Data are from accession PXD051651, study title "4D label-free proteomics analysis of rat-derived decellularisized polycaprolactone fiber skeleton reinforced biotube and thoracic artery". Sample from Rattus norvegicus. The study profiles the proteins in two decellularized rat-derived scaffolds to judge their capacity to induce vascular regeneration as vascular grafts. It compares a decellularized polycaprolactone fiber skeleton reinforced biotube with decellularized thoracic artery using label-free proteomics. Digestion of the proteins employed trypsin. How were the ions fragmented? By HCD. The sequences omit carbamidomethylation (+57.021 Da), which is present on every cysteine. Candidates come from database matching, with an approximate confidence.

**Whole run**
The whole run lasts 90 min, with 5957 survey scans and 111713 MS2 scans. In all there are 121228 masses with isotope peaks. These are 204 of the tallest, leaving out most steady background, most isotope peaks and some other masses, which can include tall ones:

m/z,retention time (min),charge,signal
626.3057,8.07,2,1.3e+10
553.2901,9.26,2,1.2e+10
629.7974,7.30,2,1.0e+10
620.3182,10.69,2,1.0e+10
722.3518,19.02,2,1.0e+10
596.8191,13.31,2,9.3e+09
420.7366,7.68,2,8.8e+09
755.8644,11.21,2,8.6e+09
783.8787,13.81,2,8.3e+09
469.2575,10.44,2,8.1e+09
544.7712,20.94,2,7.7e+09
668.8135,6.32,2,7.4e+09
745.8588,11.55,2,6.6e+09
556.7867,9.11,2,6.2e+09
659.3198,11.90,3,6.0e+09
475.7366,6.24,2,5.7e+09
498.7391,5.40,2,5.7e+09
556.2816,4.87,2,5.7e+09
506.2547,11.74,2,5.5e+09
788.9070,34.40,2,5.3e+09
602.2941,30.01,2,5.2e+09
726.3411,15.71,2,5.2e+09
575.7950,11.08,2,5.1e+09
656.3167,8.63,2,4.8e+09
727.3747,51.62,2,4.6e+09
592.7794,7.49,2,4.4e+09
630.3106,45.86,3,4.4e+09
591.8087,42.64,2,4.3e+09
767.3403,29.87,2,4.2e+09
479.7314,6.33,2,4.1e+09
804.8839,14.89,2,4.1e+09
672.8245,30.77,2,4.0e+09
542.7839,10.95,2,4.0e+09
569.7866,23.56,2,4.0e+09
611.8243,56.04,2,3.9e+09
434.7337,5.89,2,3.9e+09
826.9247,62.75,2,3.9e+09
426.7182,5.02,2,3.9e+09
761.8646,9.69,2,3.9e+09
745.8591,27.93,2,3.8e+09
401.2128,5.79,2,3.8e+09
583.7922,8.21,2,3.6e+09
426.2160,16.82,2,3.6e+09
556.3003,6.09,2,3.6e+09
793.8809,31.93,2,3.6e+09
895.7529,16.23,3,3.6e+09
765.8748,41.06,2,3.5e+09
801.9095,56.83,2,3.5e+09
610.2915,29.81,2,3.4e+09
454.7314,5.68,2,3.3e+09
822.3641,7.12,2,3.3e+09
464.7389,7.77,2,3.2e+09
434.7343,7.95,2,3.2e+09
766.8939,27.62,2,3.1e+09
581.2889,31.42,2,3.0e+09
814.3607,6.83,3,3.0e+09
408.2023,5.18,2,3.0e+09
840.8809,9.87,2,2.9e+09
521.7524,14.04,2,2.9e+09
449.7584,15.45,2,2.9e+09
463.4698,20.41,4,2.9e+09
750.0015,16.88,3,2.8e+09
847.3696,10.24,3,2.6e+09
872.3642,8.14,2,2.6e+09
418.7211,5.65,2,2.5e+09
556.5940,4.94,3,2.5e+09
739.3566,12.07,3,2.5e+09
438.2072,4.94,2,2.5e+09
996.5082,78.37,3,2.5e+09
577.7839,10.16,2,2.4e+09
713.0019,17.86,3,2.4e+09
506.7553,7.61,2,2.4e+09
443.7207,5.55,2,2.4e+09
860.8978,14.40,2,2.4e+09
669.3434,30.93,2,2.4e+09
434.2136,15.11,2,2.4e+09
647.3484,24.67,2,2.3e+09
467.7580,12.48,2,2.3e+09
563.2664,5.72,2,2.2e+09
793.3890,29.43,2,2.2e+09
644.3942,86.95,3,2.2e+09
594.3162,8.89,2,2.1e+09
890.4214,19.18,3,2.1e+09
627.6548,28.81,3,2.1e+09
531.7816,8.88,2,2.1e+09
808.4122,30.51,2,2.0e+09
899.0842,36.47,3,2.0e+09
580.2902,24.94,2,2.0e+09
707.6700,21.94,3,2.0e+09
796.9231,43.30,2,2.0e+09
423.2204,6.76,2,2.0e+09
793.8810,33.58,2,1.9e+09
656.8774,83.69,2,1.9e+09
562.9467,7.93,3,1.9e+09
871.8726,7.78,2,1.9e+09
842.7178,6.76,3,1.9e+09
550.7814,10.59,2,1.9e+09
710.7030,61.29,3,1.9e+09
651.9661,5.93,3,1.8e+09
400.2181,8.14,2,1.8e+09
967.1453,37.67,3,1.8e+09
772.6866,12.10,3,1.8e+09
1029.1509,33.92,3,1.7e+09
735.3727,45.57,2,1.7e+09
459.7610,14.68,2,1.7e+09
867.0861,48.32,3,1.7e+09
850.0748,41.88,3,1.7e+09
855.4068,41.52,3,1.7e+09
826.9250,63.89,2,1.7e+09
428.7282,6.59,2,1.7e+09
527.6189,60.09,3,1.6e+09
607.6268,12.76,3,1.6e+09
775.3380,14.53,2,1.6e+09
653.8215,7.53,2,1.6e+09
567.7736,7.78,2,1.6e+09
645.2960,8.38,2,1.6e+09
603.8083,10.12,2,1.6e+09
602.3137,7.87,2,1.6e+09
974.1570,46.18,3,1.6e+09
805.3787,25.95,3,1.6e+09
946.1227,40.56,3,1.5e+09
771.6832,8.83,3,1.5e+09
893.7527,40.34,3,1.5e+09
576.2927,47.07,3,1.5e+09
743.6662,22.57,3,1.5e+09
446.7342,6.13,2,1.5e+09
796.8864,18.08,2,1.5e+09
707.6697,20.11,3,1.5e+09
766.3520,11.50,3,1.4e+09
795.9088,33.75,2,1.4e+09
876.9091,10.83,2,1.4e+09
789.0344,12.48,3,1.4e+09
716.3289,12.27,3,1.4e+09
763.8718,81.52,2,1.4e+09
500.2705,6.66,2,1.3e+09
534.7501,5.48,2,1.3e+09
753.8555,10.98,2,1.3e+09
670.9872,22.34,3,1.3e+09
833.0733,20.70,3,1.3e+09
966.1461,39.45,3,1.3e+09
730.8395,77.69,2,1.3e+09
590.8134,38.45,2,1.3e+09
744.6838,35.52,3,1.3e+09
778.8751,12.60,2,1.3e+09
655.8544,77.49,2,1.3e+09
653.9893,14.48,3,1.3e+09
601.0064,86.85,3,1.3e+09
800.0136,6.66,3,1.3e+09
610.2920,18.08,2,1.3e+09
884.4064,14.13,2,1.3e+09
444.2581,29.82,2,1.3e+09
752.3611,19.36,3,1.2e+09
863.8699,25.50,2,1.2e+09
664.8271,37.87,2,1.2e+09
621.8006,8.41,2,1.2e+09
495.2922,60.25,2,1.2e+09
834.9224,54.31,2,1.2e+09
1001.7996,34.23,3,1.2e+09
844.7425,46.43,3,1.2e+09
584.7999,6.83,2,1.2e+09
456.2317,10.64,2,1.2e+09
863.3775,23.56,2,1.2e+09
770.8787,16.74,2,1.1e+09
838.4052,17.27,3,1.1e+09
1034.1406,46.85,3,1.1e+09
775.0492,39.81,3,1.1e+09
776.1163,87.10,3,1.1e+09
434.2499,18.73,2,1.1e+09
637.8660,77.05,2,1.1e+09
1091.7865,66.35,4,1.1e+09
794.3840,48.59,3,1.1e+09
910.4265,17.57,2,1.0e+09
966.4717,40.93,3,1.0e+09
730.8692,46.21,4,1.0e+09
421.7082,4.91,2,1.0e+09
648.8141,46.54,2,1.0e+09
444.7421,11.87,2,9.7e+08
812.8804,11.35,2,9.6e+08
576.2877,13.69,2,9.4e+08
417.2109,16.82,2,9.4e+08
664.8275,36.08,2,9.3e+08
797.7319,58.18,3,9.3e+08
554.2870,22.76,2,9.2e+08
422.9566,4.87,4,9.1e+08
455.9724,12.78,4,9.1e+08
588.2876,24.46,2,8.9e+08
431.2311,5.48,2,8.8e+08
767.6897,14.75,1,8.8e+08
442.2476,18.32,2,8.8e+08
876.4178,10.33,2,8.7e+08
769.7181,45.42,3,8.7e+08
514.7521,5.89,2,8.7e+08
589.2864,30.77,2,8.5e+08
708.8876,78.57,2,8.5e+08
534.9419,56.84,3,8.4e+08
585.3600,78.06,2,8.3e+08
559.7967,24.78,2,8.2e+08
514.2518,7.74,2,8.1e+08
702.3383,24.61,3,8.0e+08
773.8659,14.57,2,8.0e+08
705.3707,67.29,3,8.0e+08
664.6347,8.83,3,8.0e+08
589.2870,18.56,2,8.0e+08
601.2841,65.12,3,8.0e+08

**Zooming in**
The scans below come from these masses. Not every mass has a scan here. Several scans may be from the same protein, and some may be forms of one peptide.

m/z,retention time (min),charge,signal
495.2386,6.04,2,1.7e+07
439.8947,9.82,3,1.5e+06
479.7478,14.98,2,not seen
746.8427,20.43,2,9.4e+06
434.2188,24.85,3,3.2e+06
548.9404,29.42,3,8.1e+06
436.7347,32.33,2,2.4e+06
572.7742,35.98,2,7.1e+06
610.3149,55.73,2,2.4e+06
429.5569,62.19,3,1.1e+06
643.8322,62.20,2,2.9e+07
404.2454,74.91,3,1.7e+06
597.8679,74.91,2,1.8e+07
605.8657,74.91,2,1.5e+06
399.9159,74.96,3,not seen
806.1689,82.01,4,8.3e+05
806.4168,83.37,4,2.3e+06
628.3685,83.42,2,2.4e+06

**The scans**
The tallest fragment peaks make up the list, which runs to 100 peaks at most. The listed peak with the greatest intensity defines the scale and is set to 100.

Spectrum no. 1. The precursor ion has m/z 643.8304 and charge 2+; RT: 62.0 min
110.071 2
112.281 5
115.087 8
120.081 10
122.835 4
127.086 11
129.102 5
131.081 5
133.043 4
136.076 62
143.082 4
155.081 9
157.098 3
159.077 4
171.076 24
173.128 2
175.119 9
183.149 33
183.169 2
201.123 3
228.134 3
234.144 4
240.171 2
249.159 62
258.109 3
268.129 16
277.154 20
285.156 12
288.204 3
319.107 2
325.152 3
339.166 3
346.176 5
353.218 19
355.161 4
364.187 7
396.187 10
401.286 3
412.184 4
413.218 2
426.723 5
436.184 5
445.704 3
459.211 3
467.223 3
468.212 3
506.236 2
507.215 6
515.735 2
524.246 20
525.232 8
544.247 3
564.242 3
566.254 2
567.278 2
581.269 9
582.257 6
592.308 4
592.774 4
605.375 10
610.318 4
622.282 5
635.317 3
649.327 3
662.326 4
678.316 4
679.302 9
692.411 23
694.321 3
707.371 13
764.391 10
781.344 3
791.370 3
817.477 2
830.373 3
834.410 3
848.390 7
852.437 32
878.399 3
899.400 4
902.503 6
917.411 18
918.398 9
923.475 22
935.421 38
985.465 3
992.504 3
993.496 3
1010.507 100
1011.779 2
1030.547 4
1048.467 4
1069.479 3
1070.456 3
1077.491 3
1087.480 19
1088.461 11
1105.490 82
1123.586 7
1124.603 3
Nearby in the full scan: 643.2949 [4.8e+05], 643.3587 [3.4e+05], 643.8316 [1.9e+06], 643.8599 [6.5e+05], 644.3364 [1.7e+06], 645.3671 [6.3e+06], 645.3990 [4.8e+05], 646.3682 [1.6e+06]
Assigned peaks: imm(F) at 120.081; imm(C(cam)) at 133.043; imm(Y) at 136.076; y1 at 175.119; a2 at 249.159; b2 at 277.154; y2 at 288.204; internal SAC at 319.107; b3-18 at 346.176; b3 at 364.187; y3 at 401.286; y7^2 at 426.723; y5 at 605.375; prec-17^2 at 635.317; y6 at 692.411; y7 at 852.437; y8 at 923.475; y9-18 at 992.504; y9 at 1010.507; y10 at 1123.586
Best hit: YLSACSGFLIR
Probability correct: 99%
Protein: Chymase (Cma1, P50339)

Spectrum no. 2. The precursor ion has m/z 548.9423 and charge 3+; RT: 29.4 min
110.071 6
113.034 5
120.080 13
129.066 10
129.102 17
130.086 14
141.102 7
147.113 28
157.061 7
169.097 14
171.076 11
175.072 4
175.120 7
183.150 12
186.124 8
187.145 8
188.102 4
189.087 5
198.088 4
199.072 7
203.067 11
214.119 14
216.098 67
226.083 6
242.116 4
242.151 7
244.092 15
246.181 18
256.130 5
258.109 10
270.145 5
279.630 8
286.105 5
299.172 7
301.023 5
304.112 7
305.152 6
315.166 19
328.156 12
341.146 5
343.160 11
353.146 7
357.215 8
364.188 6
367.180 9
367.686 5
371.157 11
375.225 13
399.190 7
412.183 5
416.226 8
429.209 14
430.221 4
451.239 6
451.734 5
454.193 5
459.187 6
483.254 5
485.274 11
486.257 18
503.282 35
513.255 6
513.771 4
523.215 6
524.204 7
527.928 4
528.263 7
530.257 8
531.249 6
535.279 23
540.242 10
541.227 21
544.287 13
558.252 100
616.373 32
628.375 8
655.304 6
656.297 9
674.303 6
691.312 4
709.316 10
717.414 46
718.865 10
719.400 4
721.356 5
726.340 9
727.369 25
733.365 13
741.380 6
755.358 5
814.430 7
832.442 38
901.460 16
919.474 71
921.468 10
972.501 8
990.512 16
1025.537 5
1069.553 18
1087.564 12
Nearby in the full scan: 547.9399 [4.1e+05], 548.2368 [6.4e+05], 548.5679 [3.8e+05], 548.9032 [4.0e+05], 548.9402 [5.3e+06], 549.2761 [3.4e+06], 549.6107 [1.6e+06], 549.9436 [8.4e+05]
Assigned peaks: y1-18 at 129.102; y1-17 at 130.086; internal PA-28 at 141.102; y1 at 147.113; internal PA at 169.097; internal SD-28 at 175.072; internal NV-28 at 186.124; a2 at 188.102; b2-18 at 198.088; b2-17 at 199.072; internal SD at 203.067; internal NV at 214.119; b2 at 216.098; internal NE-18 at 226.083; internal LQ at 242.151; internal NE at 244.092; y2 at 246.181; internal PAS at 256.130; internal QE at 258.109; internal SDT-18 at 286.105; internal SDT at 304.112; b3 at 315.166; internal NEP at 341.146; internal VNE at 343.160; y3-18 at 357.215; internal PASD at 371.157; y3 at 375.225; b4-17 at 412.183; b4 at 429.209; y8-18^2 at 451.239; y4-18 at 485.274; y4-17 at 486.257; y4 at 503.282; a5 at 530.257; y10-18^2 at 535.279; b5-18 at 540.242; b5-17 at 541.227; y10^2 at 544.287; b5 at 558.252; y5 at 616.373; b6 at 655.304; b7-17 at 709.316; y6 at 717.414; b7 at 726.340; y7-18 at 814.430; y7 at 832.442; y8-18 at 901.460; y8 at 919.474; y9-18 at 972.501; y9 at 990.512; y10-18 at 1069.553; y10 at 1087.564
Best hit: TNVNEPASDTLQEVK
Probability correct: 99%
Protein: Chymase (Cma1, P50339)

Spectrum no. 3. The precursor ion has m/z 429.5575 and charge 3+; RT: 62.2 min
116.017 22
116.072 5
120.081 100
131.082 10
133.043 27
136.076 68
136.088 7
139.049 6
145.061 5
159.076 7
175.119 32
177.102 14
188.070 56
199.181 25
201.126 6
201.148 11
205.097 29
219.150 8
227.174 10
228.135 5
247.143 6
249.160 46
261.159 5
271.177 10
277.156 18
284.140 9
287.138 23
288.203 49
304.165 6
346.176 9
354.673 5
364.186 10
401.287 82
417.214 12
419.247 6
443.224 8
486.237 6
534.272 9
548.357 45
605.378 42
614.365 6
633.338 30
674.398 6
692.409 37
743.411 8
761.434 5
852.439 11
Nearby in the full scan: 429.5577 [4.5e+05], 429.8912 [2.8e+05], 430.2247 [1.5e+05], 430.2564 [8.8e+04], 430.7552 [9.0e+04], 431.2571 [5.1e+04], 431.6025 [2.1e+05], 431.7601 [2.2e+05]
The same neutral mass as scan 1, at another charge and at about the same time. The peaks in common include scan 1's b2, b3, y1, y2, y3, y5, y6 and y7.
Assigned peaks: imm(F) at 120.081; internal SA-28 at 131.082; imm(C(cam)) at 133.043; imm(Y) at 136.076; internal SG at 145.061; internal SA at 159.076; y1 at 175.119; internal GF-28 at 177.102; internal LI-28 at 199.181; internal LS at 201.126; y3^2 at 201.148; internal GF at 205.097; internal LI at 227.174; a2 at 249.160; internal FL at 261.159; y2-17 at 271.177; b2 at 277.156; y2 at 288.203; b3-18 at 346.176; b3 at 364.186; y3 at 401.287; b4-18 at 417.214; y4 at 548.357; y5 at 605.378; y6-18 at 674.398; y6 at 692.409; y7 at 852.439
Best hit: YLSACSGFLIR
Probability correct: 99%
Protein: Chymase (Cma1, P50339)

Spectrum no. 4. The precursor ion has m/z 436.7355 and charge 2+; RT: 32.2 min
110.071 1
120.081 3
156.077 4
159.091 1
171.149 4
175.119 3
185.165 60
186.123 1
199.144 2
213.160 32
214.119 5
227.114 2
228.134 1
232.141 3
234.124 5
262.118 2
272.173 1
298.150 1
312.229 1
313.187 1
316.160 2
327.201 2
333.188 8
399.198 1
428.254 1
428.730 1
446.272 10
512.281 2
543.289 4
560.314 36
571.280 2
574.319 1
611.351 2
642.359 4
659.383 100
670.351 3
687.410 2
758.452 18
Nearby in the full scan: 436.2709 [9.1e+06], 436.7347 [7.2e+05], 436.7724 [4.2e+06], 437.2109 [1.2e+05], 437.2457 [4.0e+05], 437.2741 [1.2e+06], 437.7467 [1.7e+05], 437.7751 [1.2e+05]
Assigned peaks: imm(H) at 110.071; imm(F) at 120.081; y1 at 156.077; y2 at 227.114; a2 at 234.124; b2 at 262.118; y3 at 298.150; a3 at 333.188; y4 at 399.198; y5 at 512.281; y6 at 611.351
Best hit: NFVLTAAH
Probability correct: 90%
Protein: Chymase (Cma1, P50339)

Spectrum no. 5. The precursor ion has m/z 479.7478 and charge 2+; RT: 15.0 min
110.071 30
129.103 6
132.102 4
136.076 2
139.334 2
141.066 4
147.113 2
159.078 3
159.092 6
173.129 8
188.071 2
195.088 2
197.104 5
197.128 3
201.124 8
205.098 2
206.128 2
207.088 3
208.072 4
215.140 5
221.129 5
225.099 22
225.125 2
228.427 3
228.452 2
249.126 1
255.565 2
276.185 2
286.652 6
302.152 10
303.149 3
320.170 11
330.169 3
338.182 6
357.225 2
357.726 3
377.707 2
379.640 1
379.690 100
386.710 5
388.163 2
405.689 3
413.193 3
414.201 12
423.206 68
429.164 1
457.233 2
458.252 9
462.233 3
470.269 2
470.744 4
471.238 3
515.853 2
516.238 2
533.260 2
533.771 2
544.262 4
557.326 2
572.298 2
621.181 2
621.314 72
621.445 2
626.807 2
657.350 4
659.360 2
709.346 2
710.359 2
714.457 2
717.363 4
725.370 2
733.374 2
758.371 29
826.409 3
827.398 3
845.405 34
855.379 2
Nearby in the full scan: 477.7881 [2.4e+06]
Assigned peaks: imm(H) at 110.071; imm(Y) at 136.076; imm(W) at 159.092; a2 at 173.129; internal SH-28 at 197.104; b2 at 201.124; y1 at 205.098; internal SH-18 at 207.088; internal SH at 225.099; y2 at 302.152; b3-18 at 320.170; b3 at 338.182; b6^2 at 377.707; y5^2 at 379.690; internal SHY at 388.163; y6-18^2 at 414.201; y6^2 at 423.206; internal HYR at 457.233; y3 at 458.252; prec-18^2 at 470.744; prec-17^2 at 471.238; internal SHYR at 544.262; y4 at 621.314; b5 at 657.350; y5 at 758.371; y6-18 at 827.398; y6 at 845.405
Best hit: ISHYRPW
Probability correct: 99%
Protein: Chymase (Cma1, P50339)

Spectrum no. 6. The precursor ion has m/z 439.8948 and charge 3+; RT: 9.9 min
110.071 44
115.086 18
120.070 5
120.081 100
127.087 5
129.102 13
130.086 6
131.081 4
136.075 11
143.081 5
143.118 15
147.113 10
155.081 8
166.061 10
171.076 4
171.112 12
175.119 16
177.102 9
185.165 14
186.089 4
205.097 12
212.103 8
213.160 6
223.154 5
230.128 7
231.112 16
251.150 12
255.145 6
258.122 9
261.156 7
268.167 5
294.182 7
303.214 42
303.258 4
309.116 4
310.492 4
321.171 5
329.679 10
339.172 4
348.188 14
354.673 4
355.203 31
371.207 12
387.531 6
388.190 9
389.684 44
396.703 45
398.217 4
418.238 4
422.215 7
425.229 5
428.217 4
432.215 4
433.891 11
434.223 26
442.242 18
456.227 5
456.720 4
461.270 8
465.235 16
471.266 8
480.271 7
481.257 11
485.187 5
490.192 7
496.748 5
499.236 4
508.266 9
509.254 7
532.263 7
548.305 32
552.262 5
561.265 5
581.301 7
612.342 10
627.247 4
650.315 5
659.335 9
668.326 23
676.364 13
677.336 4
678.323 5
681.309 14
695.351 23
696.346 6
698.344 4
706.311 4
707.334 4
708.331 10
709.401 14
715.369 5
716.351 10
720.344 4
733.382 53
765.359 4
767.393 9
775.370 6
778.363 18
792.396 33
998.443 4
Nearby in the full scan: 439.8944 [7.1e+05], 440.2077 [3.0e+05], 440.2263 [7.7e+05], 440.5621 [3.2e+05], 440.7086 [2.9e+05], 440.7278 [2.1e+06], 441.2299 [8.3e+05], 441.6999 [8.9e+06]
Assigned peaks: imm(H) at 110.071; imm(F) at 120.081; imm(Y) at 136.075; y1 at 175.119; b2-18 at 258.122; y2 at 303.214; y7^3 at 310.492; y5-18^2 at 339.172; y8^3 at 348.188; b3-18 at 371.207; y6-17^2 at 388.190; y6^2 at 396.703; internal FIH at 398.217; y3 at 418.238; prec-18^3 at 433.891; prec-17^3 at 434.223; y7-18^2 at 456.227; y7-17^2 at 456.720; y7^2 at 465.235; internal PNYD at 490.192; b8-18^2 at 499.236; b4-18 at 508.266; b4-17 at 509.254; y4 at 581.301; prec^2 at 659.335; y5-18 at 677.336; y5-17 at 678.323; y5 at 695.351; b6-17 at 720.344; y6-17 at 775.370; y6 at 792.396; b8-17 at 998.443
Best hit: QFIHPNYDKR
Probability correct: 99%
Protein: Chymase (Cma1, P50339)

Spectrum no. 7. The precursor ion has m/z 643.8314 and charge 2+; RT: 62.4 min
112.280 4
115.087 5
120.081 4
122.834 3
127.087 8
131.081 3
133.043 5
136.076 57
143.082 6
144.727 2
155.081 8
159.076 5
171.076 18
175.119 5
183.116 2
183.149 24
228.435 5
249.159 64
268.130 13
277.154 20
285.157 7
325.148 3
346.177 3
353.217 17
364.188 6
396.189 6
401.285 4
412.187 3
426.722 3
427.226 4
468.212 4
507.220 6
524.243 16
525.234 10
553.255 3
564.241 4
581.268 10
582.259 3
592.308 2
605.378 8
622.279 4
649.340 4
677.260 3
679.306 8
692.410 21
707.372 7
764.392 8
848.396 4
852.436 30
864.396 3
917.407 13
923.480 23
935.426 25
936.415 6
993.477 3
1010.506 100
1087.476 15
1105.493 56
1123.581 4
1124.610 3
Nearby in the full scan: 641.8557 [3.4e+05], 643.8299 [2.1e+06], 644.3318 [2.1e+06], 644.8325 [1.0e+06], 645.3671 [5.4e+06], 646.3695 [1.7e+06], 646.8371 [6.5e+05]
The same precursor as scan 1 and at about the same time. Recurring here: that scan's y3, y5, y6, y7, y7^2, y8, y9 and y10.
Assigned peaks: imm(F) at 120.081; internal SA-28 at 131.081; imm(C(cam)) at 133.043; imm(Y) at 136.076; internal SA at 159.076; y1 at 175.119; a2 at 249.159; b2 at 277.154; b3-18 at 346.177; b3 at 364.188; y3 at 401.285; y7^2 at 426.722; y5 at 605.378; y6 at 692.410; y7 at 852.436; y8 at 923.480; y9-17 at 993.477; y9 at 1010.506; y10 at 1123.581
Best hit: YLSACSGFLIR
Probability correct: 99%
Protein: Chymase (Cma1, P50339)

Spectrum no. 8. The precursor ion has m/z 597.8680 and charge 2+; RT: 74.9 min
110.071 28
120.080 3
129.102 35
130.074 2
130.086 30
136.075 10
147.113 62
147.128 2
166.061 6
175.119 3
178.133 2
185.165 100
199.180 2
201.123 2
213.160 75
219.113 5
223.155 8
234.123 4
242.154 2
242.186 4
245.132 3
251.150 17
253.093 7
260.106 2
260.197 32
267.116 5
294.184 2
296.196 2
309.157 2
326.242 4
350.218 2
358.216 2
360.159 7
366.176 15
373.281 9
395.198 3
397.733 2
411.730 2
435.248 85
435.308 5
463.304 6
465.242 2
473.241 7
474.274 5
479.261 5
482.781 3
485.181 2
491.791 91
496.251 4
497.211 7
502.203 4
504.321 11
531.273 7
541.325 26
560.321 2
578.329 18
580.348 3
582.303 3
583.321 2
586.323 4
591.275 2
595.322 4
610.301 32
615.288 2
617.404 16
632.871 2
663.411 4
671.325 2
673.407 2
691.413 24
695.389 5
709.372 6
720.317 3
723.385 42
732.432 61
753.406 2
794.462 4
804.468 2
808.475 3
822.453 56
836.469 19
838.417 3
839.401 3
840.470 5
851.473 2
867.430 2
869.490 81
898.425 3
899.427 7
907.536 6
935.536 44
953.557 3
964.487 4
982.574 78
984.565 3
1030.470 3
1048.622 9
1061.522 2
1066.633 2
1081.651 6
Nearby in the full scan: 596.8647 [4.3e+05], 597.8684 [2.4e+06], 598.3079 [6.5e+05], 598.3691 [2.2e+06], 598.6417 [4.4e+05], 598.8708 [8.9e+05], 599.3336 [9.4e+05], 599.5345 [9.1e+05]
Assigned peaks: imm(H) at 110.071; y1-18 at 129.102; y1-17 at 130.086; y1 at 147.113; a2 at 185.165; b2 at 213.160; internal LH-28 at 223.155; y2-18 at 242.186; internal IM at 245.132; internal LH at 251.150; internal HD at 253.093; y2 at 260.197; b3 at 326.242; internal VLH at 350.218; internal IML at 358.216; internal DIM at 360.159; internal LHD at 366.176; y3 at 373.281; b7^2 at 411.730; y7^2 at 435.248; a4 at 435.308; b4 at 463.304; internal VLHD at 465.242; internal DIML at 473.241; internal LHDI at 479.261; y8-18^2 at 482.781; y8^2 at 491.791; y4 at 504.321; y9^2 at 541.325; b5-18 at 560.321; b5 at 578.329; y5 at 617.404; b6-18 at 673.407; b6 at 691.413; y6 at 732.432; a7 at 794.462; b7 at 822.453; y7-18 at 851.473; y7 at 869.490; a8 at 907.536; b8 at 935.536; y8 at 982.574; b9 at 1048.622; y9 at 1081.651
Best hit: LVLHDIMLLK
Probability correct: 99%
Protein: Chymase (Cma1, P50339)
Probable co-eluting peptide: VTIMWTPPNSAVTGYR/3 at m/z 598.31, with y1 at 175.119; b2 at 201.123; y4 at 496.251; y5 at 595.322; y8 at 867.430; y9 at 964.487

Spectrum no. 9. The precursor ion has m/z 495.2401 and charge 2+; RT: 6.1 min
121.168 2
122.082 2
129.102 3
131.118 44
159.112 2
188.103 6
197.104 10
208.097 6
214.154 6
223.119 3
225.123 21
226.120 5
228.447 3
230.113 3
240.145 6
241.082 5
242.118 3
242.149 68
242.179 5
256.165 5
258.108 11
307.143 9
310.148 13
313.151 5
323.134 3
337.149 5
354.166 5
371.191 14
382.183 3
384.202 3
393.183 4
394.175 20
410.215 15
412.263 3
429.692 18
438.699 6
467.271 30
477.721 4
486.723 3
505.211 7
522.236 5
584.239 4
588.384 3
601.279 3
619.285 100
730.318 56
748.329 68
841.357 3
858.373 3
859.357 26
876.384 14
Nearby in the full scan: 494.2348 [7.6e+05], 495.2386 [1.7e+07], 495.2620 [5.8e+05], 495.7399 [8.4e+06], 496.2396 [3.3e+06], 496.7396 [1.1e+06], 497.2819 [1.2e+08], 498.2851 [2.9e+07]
Assigned peaks: y1-18 at 129.102; a2 at 214.154; b2-17 at 225.123; internal PQ at 226.120; internal QE-28 at 230.113; b2 at 242.149; internal QE at 258.108; y2 at 307.143; y5^2 at 310.148; internal PQS at 313.151; b3-17 at 354.166; b3 at 371.191; y3 at 394.175; y7-18^2 at 429.692; y7^2 at 438.699; prec-17^2 at 486.723; y4-17 at 505.211; y4 at 522.236; y5-18 at 601.279; y5 at 619.285; y6-18 at 730.318; y6 at 748.329; y7-18 at 858.373; y7-17 at 859.357; y7 at 876.384
Best hit: LQEPQSCK
Probability correct: 99%
Protein: Chymase (Cma1, P50339)

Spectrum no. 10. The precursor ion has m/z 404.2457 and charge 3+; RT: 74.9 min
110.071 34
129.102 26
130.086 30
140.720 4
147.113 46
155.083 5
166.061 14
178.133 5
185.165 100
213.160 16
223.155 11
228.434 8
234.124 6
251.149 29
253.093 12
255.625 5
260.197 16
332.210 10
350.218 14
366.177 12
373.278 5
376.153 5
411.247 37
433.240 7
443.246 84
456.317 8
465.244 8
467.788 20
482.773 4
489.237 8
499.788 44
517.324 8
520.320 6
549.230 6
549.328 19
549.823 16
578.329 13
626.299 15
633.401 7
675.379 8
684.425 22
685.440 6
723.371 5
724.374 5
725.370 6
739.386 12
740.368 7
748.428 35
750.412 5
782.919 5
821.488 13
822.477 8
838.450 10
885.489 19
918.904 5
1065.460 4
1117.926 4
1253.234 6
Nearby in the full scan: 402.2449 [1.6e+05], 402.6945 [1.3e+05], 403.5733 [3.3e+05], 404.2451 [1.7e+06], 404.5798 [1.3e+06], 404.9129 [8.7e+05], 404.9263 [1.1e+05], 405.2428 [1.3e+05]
Compared with scan 8, this peptide measures about 15.99 Da heavier. Shared peaks include scan 8's b2, b5, y1, y2 and y3. Shifted by that mass: that scan's b7 to 838.450, y4 to 520.320, y5 to 633.401, y6 to 748.428, y7 to 885.489.
Assigned peaks: imm(H) at 110.071; y1-18 at 129.102; y1-17 at 130.086; y1 at 147.113; a2 at 185.165; b2 at 213.160; internal LH-28 at 223.155; internal LH at 251.149; internal HD at 253.093; y2 at 260.197; internal VLH at 350.218; internal LHD at 366.177; y3 at 373.278; internal DIM[Oxidation] at 376.153; y7-64^2 at 411.247; y7^2 at 443.246; y4-64 at 456.317; internal VLHD at 465.244; y8-64^2 at 467.788; internal DIM[Oxidation]L at 489.237; y8^2 at 499.788; y9-64^2 at 517.324; y4 at 520.320; y9^2 at 549.328; b5 at 578.329; y5 at 633.401; y6-64 at 684.425; y6 at 748.428; y7-64 at 821.488; b7 at 838.450; y7 at 885.489
Best hit: LVLHDIM[Oxidation]LLK
Probability correct: 99%
Protein: Chymase (Cma1, P50339)

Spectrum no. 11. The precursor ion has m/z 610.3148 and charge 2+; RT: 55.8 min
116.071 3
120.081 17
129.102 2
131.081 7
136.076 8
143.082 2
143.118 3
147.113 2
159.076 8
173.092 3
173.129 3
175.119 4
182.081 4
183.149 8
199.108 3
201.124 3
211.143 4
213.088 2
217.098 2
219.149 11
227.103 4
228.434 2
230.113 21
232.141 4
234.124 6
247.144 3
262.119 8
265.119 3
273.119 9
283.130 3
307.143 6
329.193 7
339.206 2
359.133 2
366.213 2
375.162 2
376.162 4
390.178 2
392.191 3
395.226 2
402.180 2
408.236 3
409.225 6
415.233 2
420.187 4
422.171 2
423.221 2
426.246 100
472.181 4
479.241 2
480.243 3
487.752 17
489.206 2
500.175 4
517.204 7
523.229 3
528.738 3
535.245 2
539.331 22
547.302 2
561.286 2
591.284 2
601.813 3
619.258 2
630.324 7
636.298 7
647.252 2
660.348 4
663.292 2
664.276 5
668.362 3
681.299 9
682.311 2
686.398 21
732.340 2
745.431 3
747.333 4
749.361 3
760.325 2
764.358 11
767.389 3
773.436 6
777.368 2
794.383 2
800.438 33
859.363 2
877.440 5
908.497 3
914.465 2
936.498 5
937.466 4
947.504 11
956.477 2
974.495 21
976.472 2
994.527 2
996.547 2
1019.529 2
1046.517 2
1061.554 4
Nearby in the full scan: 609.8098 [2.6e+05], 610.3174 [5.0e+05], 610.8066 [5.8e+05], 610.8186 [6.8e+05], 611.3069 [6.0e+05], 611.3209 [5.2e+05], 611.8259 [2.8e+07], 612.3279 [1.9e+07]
Assigned peaks: imm(F) at 120.081; a2 at 131.081; b2 at 159.076; y1 at 175.119; internal IP-28 at 183.149; internal IP at 211.143; y2 at 232.141; internal NF-28 at 234.124; internal NF at 262.119; b3 at 273.119; y3 at 329.193; internal NFN at 376.162; a4 at 392.191; b4-18 at 402.180; y4-18 at 408.236; b4 at 420.187; y4 at 426.246; b5-17 at 517.204; internal NFNF at 523.229; y5 at 539.331; b6-18 at 663.292; b6-17 at 664.276; b6 at 681.299; y6 at 686.398; b7 at 794.383; y7 at 800.438; y8 at 947.504; y9 at 1061.554
Best hit: SANFNFIPPGR
Probability correct: 99%
Protein: Chymase (Cma1, P50339)

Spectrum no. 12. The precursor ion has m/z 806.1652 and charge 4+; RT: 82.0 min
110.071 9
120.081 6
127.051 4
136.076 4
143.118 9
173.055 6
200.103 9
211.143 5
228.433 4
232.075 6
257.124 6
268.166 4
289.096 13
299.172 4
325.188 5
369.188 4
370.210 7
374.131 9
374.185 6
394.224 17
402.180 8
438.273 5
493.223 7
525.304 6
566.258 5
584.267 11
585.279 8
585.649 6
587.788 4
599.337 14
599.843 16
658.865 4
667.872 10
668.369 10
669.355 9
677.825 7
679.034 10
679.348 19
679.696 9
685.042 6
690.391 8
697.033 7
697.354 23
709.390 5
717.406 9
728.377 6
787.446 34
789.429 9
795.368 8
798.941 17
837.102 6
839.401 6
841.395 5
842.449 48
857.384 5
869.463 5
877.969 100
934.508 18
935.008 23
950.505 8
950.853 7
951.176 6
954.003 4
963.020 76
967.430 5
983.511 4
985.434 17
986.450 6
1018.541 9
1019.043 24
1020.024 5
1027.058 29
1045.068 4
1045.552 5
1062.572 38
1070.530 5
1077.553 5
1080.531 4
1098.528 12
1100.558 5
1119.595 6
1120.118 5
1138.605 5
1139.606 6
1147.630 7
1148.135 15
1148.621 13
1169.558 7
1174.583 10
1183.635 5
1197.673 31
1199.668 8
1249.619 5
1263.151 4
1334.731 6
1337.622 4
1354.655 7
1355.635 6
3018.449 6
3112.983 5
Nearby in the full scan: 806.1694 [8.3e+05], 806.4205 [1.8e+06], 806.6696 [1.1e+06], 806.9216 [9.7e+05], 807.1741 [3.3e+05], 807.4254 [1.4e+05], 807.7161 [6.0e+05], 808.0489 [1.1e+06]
Assigned peaks: imm(H) at 110.071; imm(F) at 120.081; imm(Y) at 136.076; b2 at 173.055; internal AQ at 200.103; internal PL at 211.143; internal CA at 232.075; internal AQG at 257.124; internal GPL at 268.166; internal CAG at 289.096; internal QGI at 299.172; internal GGPL at 325.188; internal GIAQ at 370.210; b5 at 374.131; y7^2 at 394.224; internal LCAG at 402.180; b7-18 at 566.258; b7 at 584.267; y16^3 at 585.649; y11^2 at 599.337; y11^2+i at 599.843; y12-18^2 at 658.865; y12^2 at 667.872; y12^2+i at 668.369; a8 at 669.355; b8-18 at 679.348; y19^3 at 685.042; y6 at 690.391; b8 at 697.354; y13^2 at 717.406; y7 at 787.446; y14^2 at 798.941; y15^2 at 842.449; b9 at 857.384; y16-17^2 at 869.463; y16^2 at 877.969; y17^2 at 934.508; y17^2+i at 935.008; y18-18^2 at 954.003; y18^2 at 963.020; b11-18 at 967.430; b11 at 985.434; y19-17^2 at 1018.541; y19^2 at 1027.058; y20^2 at 1062.572; a12 at 1070.530; b12-18 at 1080.531; b12 at 1098.528; y22-18^2 at 1138.605; y22^2 at 1147.630; y22^2+i at 1148.135; b13 at 1169.558; y11 at 1197.673; y24^2 at 1263.151; y12 at 1334.731; b15-17 at 1337.622; b15 at 1354.655
Best hit: GDSGGPLLCAGIAQGIASYVHPNAKPPAVFTR
Probability correct: 99%
Protein: Chymase (Cma1, P50339)

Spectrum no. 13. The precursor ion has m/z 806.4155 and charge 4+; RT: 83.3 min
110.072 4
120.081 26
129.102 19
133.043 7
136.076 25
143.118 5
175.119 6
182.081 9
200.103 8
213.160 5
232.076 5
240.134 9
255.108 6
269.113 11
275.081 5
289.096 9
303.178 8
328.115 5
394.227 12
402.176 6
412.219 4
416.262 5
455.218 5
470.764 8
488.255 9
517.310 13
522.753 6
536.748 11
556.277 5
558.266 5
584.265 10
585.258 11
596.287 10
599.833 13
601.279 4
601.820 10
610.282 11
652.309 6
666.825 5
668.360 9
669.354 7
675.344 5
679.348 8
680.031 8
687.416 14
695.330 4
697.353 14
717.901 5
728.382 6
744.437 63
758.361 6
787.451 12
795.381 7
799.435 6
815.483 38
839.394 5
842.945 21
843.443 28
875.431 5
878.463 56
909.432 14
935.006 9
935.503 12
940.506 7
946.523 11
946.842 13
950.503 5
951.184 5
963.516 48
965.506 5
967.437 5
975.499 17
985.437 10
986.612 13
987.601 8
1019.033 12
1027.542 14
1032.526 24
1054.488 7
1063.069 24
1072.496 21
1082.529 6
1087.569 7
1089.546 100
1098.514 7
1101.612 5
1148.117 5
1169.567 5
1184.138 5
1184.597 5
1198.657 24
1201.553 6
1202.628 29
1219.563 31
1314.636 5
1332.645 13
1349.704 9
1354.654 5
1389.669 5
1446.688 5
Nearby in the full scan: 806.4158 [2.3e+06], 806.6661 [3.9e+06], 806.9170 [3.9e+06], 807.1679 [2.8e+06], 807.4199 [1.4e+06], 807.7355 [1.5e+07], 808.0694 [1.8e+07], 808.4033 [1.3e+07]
Relative to scan 12, the neutral mass is about 1.00 Da heavier. The peaks in common include scan 12's b7, b8, b11, b12, b13, b15, y7 and y7^2. Moved by the same mass, divided by the ion's charge: that scan's y11 to 1198.657, y11^2 to 599.833, y12^2 to 668.360, y13^2 to 717.901, y14^2 to 799.435.
Assigned peaks: imm(H) at 110.072; imm(F) at 120.081; imm(C(cam)) at 133.043; imm(Y) at 136.076; y1 at 175.119; internal CAG at 289.096; y7^2 at 394.227; internal PN[Deamidated]AK at 412.219; a7 at 556.277; b7 at 584.265; y11^2 at 599.833; y12^2 at 668.360; a8 at 669.354; b8-18 at 679.348; b8 at 697.353; y13^2 at 717.901; y7 at 787.451; y14^2 at 799.435; y15^2 at 842.945; y15^2+i at 843.443; y16^2 at 878.463; y17^2 at 935.006; y17^2+i at 935.503; y27^3 at 950.503; y18^2 at 963.516; b11-18 at 967.437; b11 at 985.437; y19-17^2 at 1019.033; y19^2 at 1027.542; y20^2 at 1063.069; b12 at 1098.514; y10 at 1101.612; y22^2 at 1148.117; b13 at 1169.567; y11 at 1198.657; b15 at 1354.654
Best hit: GDSGGPLLCAGIAQGIASYVHPN[Deamidated]AKPPAVFTR
Probability correct: 95%
Protein: Chymase (Cma1, P50339)

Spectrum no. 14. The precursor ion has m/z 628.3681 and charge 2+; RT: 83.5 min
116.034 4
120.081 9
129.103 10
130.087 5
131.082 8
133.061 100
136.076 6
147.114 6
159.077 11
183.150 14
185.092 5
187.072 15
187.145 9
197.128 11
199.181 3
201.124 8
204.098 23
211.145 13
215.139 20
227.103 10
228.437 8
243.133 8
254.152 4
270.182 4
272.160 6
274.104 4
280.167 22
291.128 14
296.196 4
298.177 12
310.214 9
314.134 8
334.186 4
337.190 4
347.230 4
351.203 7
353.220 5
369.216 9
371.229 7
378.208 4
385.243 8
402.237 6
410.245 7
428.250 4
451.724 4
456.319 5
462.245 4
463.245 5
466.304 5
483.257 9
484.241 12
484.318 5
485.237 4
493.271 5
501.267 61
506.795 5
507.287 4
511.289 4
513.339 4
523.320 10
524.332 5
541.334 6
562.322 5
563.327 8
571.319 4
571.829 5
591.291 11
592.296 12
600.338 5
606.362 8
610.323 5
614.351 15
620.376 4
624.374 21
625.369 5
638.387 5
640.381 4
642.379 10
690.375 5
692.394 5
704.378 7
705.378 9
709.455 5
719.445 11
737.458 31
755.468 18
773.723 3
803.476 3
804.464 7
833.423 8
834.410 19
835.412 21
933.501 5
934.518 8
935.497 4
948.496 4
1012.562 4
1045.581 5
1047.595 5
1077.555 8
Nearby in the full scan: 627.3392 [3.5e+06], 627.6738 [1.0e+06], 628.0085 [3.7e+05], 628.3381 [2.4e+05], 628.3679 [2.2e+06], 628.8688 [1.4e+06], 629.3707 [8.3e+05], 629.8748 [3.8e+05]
Assigned peaks: y1-17 at 116.034; internal GT-28 at 131.082; y1 at 133.061; internal GT at 159.077; internal LP-28 at 183.150; y2-17 at 187.072; a2 at 187.145; b2-18 at 197.128; internal LS at 201.124; y2 at 204.098; internal LP at 211.145; b2 at 215.139; internal TLG-18 at 254.152; internal LGV at 270.182; internal TLG at 272.160; y3-17 at 274.104; internal PLS-18 at 280.167; y3 at 291.128; internal PLS at 298.177; b3-18 at 310.214; internal GTLP at 369.216; internal TLGV at 371.229; b4 at 385.243; a5 at 456.319; b5-18 at 466.304; y5-18 at 483.257; y5-17 at 484.241; b5 at 484.318; y5 at 501.267; a6 at 513.339; b6-18 at 523.320; b6 at 541.334; y6 at 614.351; b7-18 at 624.374; b7 at 642.379; b8-18 at 737.458; b8 at 755.468
Best hit: LTLGVGTLPLSAN
Probability correct: 99%
Protein: Chymase (Cma1, P50339)

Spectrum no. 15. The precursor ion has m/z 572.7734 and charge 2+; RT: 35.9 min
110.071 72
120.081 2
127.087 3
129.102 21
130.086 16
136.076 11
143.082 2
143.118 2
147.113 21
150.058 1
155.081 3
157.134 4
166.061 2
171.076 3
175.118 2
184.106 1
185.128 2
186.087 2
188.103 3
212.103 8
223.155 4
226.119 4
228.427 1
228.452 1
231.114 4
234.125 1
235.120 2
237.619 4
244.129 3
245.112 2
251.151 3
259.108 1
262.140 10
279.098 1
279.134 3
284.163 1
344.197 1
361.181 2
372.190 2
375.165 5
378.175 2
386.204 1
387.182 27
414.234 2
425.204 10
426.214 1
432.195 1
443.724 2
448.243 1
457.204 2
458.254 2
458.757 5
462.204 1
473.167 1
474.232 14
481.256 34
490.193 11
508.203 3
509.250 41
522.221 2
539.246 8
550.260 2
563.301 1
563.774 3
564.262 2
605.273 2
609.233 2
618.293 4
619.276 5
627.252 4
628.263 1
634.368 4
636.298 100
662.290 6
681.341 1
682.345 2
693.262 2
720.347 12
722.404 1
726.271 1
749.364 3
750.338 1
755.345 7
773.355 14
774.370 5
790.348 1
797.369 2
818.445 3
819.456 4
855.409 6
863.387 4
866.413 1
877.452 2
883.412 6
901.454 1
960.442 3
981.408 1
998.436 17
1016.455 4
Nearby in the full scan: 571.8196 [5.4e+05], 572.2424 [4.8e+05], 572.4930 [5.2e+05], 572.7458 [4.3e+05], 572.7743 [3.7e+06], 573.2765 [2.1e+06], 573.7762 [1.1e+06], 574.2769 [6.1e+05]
Assigned peaks: imm(H) at 110.071; imm(F) at 120.081; y1-18 at 129.102; y1-17 at 130.086; imm(Y) at 136.076; y1 at 147.113; internal PN-28 at 184.106; internal PN at 212.103; internal IH-28 at 223.155; a2 at 231.114; internal HP at 235.120; y2-18 at 244.129; y2-17 at 245.112; internal IH at 251.151; b2 at 259.108; y2 at 262.140; internal YD at 279.098; a3 at 344.197; b3 at 372.190; internal PNY at 375.165; y6-18^2 at 378.175; y6^2 at 387.182; y3 at 425.204; y7^2 at 443.724; a4 at 481.256; internal PNYD at 490.193; b4 at 509.250; y4-17 at 522.221; y4 at 539.246; prec-18^2 at 563.774; prec-17^2 at 564.262; y5-18 at 618.293; y5-17 at 619.276; y5 at 636.298; b6 at 720.347; y6-18 at 755.345; y6 at 773.355; a7 at 855.409; b7 at 883.412; b8-17 at 981.408; b8 at 998.436
Best hit: [Gln->pyro-Glu]-QFIHPNYDK
Probability correct: 99%
Protein: Chymase (Cma1, P50339)

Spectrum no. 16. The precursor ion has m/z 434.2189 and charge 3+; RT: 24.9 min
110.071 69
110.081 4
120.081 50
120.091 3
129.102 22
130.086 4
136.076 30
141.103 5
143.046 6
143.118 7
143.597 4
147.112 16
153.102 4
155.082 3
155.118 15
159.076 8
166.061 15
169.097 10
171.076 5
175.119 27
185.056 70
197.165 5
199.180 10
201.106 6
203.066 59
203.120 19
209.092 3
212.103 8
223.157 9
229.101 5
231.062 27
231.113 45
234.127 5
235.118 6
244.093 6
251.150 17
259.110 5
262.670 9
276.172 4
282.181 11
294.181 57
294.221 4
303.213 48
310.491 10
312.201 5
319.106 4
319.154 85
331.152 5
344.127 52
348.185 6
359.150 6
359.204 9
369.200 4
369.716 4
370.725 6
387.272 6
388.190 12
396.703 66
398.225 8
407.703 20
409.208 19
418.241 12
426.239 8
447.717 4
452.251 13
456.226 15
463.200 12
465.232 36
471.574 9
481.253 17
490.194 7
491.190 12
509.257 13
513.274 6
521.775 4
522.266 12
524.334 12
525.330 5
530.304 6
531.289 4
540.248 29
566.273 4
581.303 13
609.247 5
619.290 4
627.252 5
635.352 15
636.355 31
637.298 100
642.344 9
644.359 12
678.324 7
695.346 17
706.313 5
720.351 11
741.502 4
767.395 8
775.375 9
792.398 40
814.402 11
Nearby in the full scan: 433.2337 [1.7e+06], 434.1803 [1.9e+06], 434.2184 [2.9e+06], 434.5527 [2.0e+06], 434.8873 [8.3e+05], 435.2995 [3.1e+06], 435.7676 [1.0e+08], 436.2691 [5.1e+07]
Compared with scan 6, this peptide measures about 17.03 Da lighter. The peaks in common include that scan's y3, y4, y5, y6, y6^2, y7^2, y7^3 and y8^3.
Assigned peaks: imm(H) at 110.071; imm(F) at 120.081; imm(Y) at 136.076; y2-17^2 at 143.597; y1 at 175.119; a2 at 231.113; b2 at 259.110; y2 at 303.213; y7^3 at 310.491; y8^3 at 348.185; y6-17^2 at 388.190; y6^2 at 396.703; y3 at 418.241; y7-18^2 at 456.226; y7^2 at 465.232; internal PNYD at 490.194; y8^2 at 521.775; y4 at 581.303; y5-17 at 678.324; y5 at 695.346; b6 at 720.351; y6-17 at 775.375; y6 at 792.398
Best hit: [Gln->pyro-Glu]-QFIHPNYDKR
Probability correct: 99%
Protein: Chymase (Cma1, P50339)

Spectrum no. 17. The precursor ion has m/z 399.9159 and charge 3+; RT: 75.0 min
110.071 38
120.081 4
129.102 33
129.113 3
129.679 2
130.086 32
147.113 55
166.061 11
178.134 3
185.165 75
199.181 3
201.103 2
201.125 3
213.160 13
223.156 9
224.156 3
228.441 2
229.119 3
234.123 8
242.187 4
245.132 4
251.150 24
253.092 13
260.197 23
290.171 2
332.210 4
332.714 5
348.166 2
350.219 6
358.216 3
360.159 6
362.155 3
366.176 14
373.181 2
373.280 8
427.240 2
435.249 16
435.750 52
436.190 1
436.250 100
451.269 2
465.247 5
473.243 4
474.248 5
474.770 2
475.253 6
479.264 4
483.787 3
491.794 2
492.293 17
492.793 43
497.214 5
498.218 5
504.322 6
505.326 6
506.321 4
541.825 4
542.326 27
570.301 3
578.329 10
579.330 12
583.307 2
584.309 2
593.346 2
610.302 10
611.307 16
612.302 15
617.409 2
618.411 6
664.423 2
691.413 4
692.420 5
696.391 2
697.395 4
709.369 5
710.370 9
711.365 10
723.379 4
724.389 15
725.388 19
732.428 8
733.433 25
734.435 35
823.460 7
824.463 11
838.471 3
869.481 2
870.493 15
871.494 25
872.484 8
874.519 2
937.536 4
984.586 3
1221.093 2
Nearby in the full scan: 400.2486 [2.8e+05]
Assigned peaks: imm(H) at 110.071; y1-18 at 129.102; y1-17 at 130.086; y1 at 147.113; a2 at 185.165; b2 at 213.160; y2-18 at 242.187; y2 at 260.197; internal VLH at 350.219; internal IML at 358.216; internal DIM at 360.159; internal LHD at 366.176; y3 at 373.280; y7^2 at 435.249; y7^2+i at 435.750; y7^2+2i at 436.250; internal VLHD at 465.247; internal DIML at 473.243; internal LHDI at 479.264; y8^2 at 491.794; y8^2+i at 492.293; y8^2+2i at 492.793; internal HDIM at 497.214; y4 at 504.322; y4+i at 505.326; b5 at 578.329; b5+i at 579.330; y5 at 617.409; y5+i at 618.411; b6 at 691.413; b6+i at 692.420; y6 at 732.428; y6+i at 733.433; y6+2i at 734.435
Best hit: LVLHDIMLLK picked at isotope +3
Probability correct: 99%
Protein: Chymase (Cma1, P50339)

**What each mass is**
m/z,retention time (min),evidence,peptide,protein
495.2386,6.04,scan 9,LQEPQSCK,Cma1
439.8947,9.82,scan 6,QFIHPNYDKR,Cma1
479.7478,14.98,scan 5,ISHYRPW,Cma1
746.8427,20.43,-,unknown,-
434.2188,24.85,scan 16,[Gln->pyro-Glu]-QFIHPNYDKR,Cma1
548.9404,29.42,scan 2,TNVNEPASDTLQEVK,Cma1
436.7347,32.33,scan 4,NFVLTAAH,Cma1
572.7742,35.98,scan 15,[Gln->pyro-Glu]-QFIHPNYDK,Cma1
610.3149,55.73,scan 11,SANFNFIPPGR,Cma1
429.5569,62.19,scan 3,YLSACSGFLIR,Cma1
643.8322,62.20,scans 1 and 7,YLSACSGFLIR,Cma1
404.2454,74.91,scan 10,LVLHDIM[Oxidation]LLK,Cma1
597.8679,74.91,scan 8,LVLHDIMLLK,Cma1
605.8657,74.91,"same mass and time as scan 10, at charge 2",LVLHDIM[Oxidation]LLK,Cma1
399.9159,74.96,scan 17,LVLHDIMLLK picked at isotope +3,Cma1
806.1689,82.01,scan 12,GDSGGPLLCAGIAQGIASYVHPNAKPPAVFTR,Cma1
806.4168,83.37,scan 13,GDSGGPLLCAGIAQGIASYVHPN[Deamidated]AKPPAVFTR,Cma1
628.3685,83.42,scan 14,LTLGVGTLPLSAN,Cma1

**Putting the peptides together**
- Scans 1, 2, 3, 4, 5, 6, 7, 8, 9, 10, 11, 12, 13, 14, 15, 16 and 17: 11 peptides of Chymase (Cma1, P50339). These scans cover residues 47-57, 59-66, 96-115, 122-142, 152-166, 169-176 and 201-239 of its 247 residues.